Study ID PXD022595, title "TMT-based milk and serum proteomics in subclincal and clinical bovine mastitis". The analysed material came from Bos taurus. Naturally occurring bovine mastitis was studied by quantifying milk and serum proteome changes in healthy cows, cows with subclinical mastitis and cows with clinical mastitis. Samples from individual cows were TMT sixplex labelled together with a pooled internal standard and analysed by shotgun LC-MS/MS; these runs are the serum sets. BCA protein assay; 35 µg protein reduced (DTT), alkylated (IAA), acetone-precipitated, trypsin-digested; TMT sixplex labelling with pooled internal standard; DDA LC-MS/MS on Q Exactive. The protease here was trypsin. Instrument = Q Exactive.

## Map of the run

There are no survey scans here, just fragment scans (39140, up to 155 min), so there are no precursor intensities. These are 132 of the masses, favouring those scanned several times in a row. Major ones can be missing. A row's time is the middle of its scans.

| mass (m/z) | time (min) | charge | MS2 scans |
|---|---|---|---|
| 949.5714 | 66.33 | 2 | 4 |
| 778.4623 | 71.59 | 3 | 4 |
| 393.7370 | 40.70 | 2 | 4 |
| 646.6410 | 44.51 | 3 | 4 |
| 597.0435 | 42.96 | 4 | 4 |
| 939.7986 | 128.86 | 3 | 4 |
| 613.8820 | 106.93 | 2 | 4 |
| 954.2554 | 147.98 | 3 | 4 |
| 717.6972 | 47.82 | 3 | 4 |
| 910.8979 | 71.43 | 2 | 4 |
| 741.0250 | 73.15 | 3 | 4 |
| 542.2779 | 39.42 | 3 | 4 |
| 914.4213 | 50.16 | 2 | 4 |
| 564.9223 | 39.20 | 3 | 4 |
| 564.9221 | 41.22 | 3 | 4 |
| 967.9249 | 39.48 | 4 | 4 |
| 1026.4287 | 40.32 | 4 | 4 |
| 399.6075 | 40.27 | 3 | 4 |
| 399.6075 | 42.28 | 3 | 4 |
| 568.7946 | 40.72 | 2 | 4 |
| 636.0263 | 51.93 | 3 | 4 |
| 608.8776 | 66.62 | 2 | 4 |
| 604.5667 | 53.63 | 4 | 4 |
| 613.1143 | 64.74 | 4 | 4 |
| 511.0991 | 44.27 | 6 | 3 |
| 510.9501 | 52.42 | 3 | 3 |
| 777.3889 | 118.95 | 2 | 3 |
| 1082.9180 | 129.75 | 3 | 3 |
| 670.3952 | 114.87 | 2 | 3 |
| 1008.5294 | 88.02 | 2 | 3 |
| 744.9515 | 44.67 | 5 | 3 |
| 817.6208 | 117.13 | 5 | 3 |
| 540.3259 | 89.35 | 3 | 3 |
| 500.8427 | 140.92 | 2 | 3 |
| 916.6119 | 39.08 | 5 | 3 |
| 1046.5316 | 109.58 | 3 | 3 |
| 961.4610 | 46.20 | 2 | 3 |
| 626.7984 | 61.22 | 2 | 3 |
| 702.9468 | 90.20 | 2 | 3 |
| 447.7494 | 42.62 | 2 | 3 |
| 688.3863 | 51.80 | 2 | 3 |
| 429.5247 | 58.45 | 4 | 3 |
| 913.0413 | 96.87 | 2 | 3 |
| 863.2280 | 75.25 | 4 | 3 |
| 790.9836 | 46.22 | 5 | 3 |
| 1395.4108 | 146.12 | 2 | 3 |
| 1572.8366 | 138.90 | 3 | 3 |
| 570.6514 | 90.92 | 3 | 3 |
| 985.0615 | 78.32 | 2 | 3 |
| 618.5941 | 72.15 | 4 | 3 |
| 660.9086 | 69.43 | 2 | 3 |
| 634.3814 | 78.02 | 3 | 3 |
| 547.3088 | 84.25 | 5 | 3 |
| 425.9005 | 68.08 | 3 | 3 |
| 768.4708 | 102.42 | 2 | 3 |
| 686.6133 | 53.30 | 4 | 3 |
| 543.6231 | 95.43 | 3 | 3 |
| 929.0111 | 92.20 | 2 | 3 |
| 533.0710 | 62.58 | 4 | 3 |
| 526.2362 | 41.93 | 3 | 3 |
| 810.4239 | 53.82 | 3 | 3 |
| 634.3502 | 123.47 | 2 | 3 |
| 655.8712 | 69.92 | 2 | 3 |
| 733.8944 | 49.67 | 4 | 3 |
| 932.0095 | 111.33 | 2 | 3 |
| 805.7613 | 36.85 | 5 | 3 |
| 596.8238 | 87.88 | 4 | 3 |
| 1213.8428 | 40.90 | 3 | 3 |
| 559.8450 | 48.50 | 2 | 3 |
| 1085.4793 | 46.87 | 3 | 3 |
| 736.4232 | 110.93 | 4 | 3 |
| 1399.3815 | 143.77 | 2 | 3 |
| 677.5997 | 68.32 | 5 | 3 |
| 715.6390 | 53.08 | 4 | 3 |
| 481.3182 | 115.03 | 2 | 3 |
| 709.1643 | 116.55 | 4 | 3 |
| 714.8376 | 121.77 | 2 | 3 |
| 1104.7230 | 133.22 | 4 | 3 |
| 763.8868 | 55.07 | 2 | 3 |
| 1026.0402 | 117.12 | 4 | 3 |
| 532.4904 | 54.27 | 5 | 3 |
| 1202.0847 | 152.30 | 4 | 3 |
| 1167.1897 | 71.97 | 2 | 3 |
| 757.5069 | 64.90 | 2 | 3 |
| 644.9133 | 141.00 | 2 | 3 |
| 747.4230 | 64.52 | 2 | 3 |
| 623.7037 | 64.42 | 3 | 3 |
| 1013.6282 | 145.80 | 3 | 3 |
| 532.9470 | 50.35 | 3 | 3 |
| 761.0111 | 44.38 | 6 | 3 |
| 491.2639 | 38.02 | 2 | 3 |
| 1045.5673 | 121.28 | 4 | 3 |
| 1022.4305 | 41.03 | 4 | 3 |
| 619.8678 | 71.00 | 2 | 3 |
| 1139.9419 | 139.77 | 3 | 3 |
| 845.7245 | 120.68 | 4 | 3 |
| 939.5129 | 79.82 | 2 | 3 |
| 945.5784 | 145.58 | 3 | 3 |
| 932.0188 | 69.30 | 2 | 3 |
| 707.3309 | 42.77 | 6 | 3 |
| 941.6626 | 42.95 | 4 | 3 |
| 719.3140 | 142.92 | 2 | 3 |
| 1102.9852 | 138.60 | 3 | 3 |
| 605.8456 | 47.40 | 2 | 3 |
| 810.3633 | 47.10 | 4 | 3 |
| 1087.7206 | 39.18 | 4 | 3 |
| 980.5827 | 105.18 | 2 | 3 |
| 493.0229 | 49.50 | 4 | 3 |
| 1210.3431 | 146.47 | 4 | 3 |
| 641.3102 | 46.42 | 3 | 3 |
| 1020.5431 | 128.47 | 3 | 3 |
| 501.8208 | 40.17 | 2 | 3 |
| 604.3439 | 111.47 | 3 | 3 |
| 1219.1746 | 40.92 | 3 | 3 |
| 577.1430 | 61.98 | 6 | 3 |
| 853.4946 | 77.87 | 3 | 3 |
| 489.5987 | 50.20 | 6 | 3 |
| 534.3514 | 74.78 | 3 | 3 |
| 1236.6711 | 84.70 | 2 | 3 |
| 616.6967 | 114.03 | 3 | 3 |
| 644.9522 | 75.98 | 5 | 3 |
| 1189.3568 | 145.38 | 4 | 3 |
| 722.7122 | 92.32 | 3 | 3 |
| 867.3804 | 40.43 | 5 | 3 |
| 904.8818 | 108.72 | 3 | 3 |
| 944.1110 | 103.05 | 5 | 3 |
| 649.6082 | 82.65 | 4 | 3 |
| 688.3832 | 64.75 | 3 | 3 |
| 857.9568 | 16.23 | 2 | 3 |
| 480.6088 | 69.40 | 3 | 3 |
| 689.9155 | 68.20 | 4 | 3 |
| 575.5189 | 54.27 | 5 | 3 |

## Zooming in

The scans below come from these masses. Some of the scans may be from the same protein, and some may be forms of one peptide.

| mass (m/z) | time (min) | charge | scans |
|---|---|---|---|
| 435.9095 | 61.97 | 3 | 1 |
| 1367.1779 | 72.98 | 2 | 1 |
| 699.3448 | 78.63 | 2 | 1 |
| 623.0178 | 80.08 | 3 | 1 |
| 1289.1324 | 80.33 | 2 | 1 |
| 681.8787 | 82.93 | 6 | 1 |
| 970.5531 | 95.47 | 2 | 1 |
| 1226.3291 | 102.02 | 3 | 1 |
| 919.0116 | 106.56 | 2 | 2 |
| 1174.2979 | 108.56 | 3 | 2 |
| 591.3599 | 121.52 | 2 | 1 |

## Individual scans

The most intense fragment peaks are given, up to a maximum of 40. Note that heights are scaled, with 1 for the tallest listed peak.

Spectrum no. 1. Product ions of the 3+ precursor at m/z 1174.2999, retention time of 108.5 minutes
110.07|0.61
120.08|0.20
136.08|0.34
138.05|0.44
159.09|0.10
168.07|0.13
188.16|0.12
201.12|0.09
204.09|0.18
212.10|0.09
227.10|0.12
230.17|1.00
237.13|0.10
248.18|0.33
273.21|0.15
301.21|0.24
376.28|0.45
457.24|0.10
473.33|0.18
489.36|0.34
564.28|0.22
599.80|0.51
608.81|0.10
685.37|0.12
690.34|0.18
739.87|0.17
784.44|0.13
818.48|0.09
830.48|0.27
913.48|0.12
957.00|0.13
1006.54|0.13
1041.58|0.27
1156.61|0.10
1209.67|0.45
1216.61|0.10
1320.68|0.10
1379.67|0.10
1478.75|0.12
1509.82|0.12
Proposed sequence: [TMT6plex]-APSAEVEMTAYVILAHVTAQPAPNPEDLK[TMT6plex] [99%]
Peak assignments: 110.07: H immonium, 136.08: Y immonium, 201.12: int VT, 212.10: int PN, 227.10: int PE, 230.17: whole tag, 237.13: int HV, 273.21: a1, 301.21: b1, 376.28: y1, 489.36: y2, 685.37: b5, 784.44: b6, 830.48: y5, 913.48: b7, 957.00: b16 2+, 1006.54: b17 2+, 1041.58: y7, 1156.61: b20 2+, 1209.67: y9, 1216.61: b10, 1379.67: b11, 1478.75: b12, 1509.82: y12

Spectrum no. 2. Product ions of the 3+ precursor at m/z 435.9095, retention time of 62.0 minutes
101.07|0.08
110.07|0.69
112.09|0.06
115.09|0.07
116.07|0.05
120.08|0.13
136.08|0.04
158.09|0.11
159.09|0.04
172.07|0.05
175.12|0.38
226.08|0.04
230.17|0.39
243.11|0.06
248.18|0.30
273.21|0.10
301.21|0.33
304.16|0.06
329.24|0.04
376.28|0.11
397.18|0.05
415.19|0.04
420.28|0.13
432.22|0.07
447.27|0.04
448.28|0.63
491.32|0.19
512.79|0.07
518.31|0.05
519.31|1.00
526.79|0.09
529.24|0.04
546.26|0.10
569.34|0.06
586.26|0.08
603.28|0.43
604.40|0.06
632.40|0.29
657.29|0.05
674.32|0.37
Proposed sequence: [TMT6plex]-AFALAGNQER [99%]
Peak assignments: 101.07: Q immonium, 112.09: R-NH3 immonium, 120.08: F immonium, 158.09: y1-NH3, 172.07: int GN, 175.12: y1, 230.17: whole tag, 243.11: int NQ, 273.21: a1, 301.21: b1, 304.16: y2, 415.19: y3-NH3, 420.28: a2, 432.22: y3, 448.28: b2, 491.32: a3, 519.31: b3, 529.24: y4-NH3, 546.26: y4, 586.26: y5-NH3, 603.28: y5, 604.40: a4, 632.40: b4, 657.29: y6-NH3, 674.32: y6

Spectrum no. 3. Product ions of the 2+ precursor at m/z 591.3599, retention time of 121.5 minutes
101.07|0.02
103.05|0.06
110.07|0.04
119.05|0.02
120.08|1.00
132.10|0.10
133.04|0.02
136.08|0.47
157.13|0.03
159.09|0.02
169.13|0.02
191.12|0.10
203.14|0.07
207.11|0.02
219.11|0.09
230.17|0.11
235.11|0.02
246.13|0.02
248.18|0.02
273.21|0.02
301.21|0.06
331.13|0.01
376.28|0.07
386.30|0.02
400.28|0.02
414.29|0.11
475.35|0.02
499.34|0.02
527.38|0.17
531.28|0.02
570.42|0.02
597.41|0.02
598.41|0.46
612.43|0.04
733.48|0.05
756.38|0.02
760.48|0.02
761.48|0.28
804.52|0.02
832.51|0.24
Proposed sequence: [TMT6plex]-ALLAYAFAL [99%]
Peak assignments: 120.08: F immonium, 132.10: y1, 136.08: Y immonium, 191.12: int AF-CO, 203.14: y2, 207.11: int AY-CO, 219.11: int AF, 230.17: whole tag, 235.11: int AY, 273.21: a1, 301.21: b1, 386.30: a2, 414.29: b2, 527.38: b3, 570.42: a4, 598.41: b4, 733.48: a5, 761.48: b5, 804.52: a6, 832.51: b6

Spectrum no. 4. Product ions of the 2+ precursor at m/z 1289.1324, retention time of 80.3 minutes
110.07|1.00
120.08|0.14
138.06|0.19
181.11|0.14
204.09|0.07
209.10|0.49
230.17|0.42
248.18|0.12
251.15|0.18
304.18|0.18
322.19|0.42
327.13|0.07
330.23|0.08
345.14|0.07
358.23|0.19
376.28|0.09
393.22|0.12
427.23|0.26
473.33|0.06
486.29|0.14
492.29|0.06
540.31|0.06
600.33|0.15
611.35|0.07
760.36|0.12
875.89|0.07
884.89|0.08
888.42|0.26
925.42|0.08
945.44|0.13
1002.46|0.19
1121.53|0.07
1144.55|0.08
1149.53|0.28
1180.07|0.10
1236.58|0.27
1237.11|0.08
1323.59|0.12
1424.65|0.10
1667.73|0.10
Proposed sequence: [TMT6plex]-QQNC[Carbamidomethyl]QGGFSSTQDTVVALHALS [99%]
Peak assignments: 110.07: H immonium, 120.08: F immonium, 181.11: int HA-CO, 209.10: int HA, 230.17: whole tag, 251.15: int LH, 322.19: int ALH, 327.13: int TQD-H2O, 330.23: a1, 345.14: int TQD, 358.23: b1, 393.22: int ALHA, 427.23: y4, 486.29: b2, 540.31: y5, 600.33: b3, 611.35: y6, 760.36: b4, 888.42: b5, 945.44: b6, 1002.46: b7, 1121.53: a8, 1144.55: b19 2+, 1149.53: b8, 1180.07: b20 2+, 1323.59: b10, 1424.65: b11, 1667.73: b13

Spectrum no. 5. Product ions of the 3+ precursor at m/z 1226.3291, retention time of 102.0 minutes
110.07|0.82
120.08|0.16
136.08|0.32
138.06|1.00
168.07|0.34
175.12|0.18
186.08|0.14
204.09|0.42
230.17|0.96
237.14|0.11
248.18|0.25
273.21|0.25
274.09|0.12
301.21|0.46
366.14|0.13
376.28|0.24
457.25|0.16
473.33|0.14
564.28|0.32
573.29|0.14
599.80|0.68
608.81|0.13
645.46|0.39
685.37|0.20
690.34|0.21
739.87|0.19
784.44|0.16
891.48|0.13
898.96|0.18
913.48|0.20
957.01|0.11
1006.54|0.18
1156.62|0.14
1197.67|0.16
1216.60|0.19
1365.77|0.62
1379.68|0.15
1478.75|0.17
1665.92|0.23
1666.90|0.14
Relative to scan 1, this peptide measures about 156.09 Da heavier. Shared peaks include that scan's b5, b6, b7, b10, b11, b12, b16 2+ and b17 2+. Moved by the same mass: that scan's y2 to 645.46 (y3 here), y7 to 1197.67 (y8 here), y9 to 1365.77 (y10 here), y12 to 1665.92 (y13 here).
Proposed sequence: [TMT6plex]-APSAEVEMTAYVILAHVTAQPAPNPEDLK[TMT6plex]R [90%]
Peak assignments: 110.07: H immonium, 136.08: Y immonium, 175.12: y1, 230.17: whole tag, 237.14: int HV, 273.21: a1, 301.21: b1, 645.46: y3, 685.37: b5, 784.44: b6, 913.48: b7, 957.01: b16 2+, 1006.54: b17 2+, 1197.67: y8, 1216.60: b10, 1365.77: y10, 1379.68: b11, 1478.75: b12, 1665.92: y13

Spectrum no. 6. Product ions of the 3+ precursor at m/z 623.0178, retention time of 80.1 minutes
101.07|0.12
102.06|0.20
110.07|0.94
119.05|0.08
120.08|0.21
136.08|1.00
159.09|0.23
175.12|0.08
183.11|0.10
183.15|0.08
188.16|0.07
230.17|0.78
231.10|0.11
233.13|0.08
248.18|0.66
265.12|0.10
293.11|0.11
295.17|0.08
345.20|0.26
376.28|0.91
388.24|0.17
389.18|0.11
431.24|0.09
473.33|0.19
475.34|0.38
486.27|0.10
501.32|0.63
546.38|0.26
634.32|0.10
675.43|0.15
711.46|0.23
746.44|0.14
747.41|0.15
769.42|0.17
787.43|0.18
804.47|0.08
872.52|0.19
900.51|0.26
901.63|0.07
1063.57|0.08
Proposed sequence: RTEVLTSLYEEAVK[TMT6plex] [99%]
Peak assignments: 102.06: E immonium, 136.08: Y immonium, 230.17: whole tag, 376.28: y1, 475.34: y2, 486.27: b4, 546.38: y3, 675.43: y4, 769.42: b7-H2O, 787.43: b7, 804.47: y5, 872.52: a8, 900.51: b8, 1063.57: b9

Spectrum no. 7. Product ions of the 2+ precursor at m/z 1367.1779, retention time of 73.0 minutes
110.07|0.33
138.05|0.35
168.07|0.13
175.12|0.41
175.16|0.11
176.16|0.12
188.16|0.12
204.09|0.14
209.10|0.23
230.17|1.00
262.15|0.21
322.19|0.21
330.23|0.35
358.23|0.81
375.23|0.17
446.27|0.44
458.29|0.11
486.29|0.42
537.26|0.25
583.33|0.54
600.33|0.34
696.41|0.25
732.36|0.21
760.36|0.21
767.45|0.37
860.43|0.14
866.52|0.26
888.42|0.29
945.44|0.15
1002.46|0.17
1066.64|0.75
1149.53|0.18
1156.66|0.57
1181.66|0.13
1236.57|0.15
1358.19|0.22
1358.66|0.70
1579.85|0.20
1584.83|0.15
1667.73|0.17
Against scan 4, the neutral mass is about 156.09 Da heavier. Shared peaks include that scan's b2, b3, b4, b5, b6, b7, b8 and b13. Moved by the same mass: scan 4's y4 to 583.33 (y5 here), y5 to 696.41 (y6 here), y6 to 767.45 (y7 here).
Proposed sequence: [TMT6plex]-QQNC[Carbamidomethyl]QGGFSSTQDTVVALHALSR [99%]
Peak assignments: 110.07: H immonium, 175.12: y1, 209.10: int HA, 230.17: whole tag, 262.15: y2, 322.19: int ALH, 330.23: a1, 358.23: b1, 375.23: y3, 446.27: y4, 458.29: a2, 486.29: b2, 583.33: y5, 600.33: b3, 696.41: y6, 732.36: a4, 760.36: b4, 767.45: y7, 860.43: a5, 866.52: y8, 888.42: b5, 945.44: b6, 1002.46: b7, 1066.64: y10, 1149.53: b8, 1181.66: y11, 1236.57: b9, 1358.66: precursor-NH3 2+, 1584.83: y15, 1667.73: b13

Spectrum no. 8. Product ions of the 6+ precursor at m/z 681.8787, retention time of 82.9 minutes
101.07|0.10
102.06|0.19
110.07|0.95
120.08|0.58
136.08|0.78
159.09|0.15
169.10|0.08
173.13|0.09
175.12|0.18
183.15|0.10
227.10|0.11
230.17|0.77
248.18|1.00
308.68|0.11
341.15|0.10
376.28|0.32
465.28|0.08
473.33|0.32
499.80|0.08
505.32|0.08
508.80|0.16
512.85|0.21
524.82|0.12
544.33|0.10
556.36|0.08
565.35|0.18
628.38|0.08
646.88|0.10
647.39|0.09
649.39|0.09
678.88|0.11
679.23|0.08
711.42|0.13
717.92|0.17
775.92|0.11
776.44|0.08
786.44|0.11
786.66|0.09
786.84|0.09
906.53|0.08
Proposed sequence: [TMT6plex]-RTEVLTSLYEEAVK[TMT6plex]EDN[Deamidated]TIHWTRPQK[TMT6plex]PR via the M+1 peak [70%]; else [TMT6plex]-RTEVLTSLYEEAVK[TMT6plex]EDNTIHWTRPQK[TMT6plex]PR via the M+2 peak [20%]
Peak assignments (best match): 101.07: Q immonium, 102.06: E immonium, 110.07: H immonium, 136.08: Y immonium, 159.09: W immonium, 175.12: y1, 230.17: whole tag, 308.68: b3 2+, 465.28: b6 2+, 499.80: b7-H2O 2+, 508.80: b7 2+, 565.35: b8 2+, 646.88: b9 2+, 649.39: y8 2+, 678.88: precursor-NH3 6+, 717.92: y9 2+, 775.92: b11 2+

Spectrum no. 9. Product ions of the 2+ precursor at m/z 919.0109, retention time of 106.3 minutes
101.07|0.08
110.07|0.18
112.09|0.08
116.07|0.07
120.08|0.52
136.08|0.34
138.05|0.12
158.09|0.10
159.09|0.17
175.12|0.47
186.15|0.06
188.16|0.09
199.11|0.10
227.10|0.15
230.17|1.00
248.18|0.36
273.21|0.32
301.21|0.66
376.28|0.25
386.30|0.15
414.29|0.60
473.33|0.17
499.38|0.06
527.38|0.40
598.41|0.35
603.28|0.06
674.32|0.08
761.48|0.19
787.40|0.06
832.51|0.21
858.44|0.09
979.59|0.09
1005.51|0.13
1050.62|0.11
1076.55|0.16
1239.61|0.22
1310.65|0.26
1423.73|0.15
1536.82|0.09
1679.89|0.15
Against scan 2, this peptide measures about 531.30 Da heavier. Shared peaks include that scan's b1, y1, y5 and y6. Moved by the same mass: scan 2's b2 to 979.59 (b7 here), b3 to 1050.62 (b8 here).
Proposed sequence: [TMT6plex]-ALLAYAFALAGNQER [99%]
Peak assignments: 101.07: Q immonium, 112.09: R-NH3 immonium, 120.08: F immonium, 136.08: Y immonium, 158.09: y1-NH3, 175.12: y1, 230.17: whole tag, 273.21: a1, 301.21: b1, 386.30: a2, 414.29: b2, 499.38: a3, 527.38: b3, 598.41: b4, 603.28: y5, 674.32: y6, 761.48: b5, 787.40: y7, 832.51: b6, 858.44: y8, 979.59: b7, 1005.51: y9, 1050.62: b8, 1076.55: y10, 1239.61: y11, 1310.65: y12, 1423.73: y13, 1536.82: y14

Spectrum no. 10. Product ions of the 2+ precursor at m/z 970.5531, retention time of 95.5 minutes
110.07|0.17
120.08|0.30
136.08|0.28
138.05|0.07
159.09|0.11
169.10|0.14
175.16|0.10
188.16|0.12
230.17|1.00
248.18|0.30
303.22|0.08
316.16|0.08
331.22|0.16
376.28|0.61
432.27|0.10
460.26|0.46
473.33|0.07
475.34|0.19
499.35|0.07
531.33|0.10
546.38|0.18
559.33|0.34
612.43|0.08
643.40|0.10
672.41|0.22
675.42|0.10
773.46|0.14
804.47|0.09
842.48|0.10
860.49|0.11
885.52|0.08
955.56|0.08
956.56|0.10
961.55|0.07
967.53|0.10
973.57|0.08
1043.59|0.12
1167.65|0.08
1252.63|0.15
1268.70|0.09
Against scan 6, the neutral mass is about 73.06 Da heavier. The peaks in common include scan 6's y1, y2, y3, y4 and y5. Shifted by that mass: that scan's b4 to 559.33 (b3 here), b7 to 860.49 (b6 here), b8 to 973.57 (b7 here).
Proposed sequence: [TMT6plex]-TEVLTSLYEEAVK[TMT6plex] [99%]
Peak assignments: 136.08: Y immonium, 230.17: whole tag, 303.22: a1, 331.22: b1, 376.28: y1, 432.27: a2, 460.26: b2, 475.34: y2, 531.33: a3, 546.38: y3, 559.33: b3, 672.41: b4, 675.42: y4, 773.46: b5, 804.47: y5, 842.48: b6-H2O, 860.49: b6, 955.56: b7-H2O, 961.55: precursor-H2O 2+, 967.53: y6, 973.57: b7, 1167.65: y8, 1268.70: y9

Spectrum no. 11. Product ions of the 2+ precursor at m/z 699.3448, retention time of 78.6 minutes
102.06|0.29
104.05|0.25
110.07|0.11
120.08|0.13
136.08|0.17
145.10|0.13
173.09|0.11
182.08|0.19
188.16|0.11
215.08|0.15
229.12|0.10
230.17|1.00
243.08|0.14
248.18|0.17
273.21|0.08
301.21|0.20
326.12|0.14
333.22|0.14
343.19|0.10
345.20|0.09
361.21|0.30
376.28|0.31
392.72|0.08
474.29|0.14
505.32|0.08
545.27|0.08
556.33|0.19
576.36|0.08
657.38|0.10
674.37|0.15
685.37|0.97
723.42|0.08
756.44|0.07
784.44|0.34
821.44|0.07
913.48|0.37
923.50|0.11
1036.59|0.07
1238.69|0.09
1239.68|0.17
Compared with scan 1, this peptide measures about 2123.20 Da lighter. Shared peaks include scan 1's b1, b5, b6 and b7.
Proposed sequence: [TMT6plex]-APSAEVEMTAY [99%]
Peak assignments: 102.06: E immonium, 104.05: M immonium, 136.08: Y immonium, 182.08: y1, 230.17: whole tag, 273.21: a1, 301.21: b1, 556.33: b4, 657.38: a5, 685.37: b5, 756.44: a6, 784.44: b6, 913.48: b7

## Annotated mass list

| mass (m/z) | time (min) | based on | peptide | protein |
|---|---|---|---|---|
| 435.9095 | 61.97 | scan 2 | [TMT6plex]-AFALAGNQER | A2M |
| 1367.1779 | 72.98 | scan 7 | [TMT6plex]-QQNC[Carbamidomethyl]QGGFSSTQDTVVALHALSR | A2M |
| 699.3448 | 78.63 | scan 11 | [TMT6plex]-APSAEVEMTAY | A2M |
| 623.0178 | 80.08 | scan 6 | RTEVLTSLYEEAVK[TMT6plex] | A2M |
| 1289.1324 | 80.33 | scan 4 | [TMT6plex]-QQNC[Carbamidomethyl]QGGFSSTQDTVVALHALS | A2M |
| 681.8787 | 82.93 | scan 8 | [TMT6plex]-RTEVLTSLYEEAVK[TMT6plex]EDN[Deamidated]TIHWTRPQK[TMT6plex]PR via the M+1 peak (uncertain) | A2M |
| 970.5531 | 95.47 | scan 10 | [TMT6plex]-TEVLTSLYEEAVK[TMT6plex] | A2M |
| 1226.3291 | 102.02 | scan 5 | [TMT6plex]-APSAEVEMTAYVILAHVTAQPAPNPEDLK[TMT6plex]R | A2M |
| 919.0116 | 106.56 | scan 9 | [TMT6plex]-ALLAYAFALAGNQER | A2M |
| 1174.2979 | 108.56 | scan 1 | [TMT6plex]-APSAEVEMTAYVILAHVTAQPAPNPEDLK[TMT6plex] | A2M |
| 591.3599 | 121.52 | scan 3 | [TMT6plex]-ALLAYAFAL | A2M |

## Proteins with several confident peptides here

- Scans 1, 2, 3, 4, 5, 6, 7, 8, 9, 10 and 11: 11 peptides of Alpha-2-macroglobulin (A2M, Q7SIH1). These scans cover residues 1185-1227, 1238-1267 and 1278-1300 of its 1510 residues.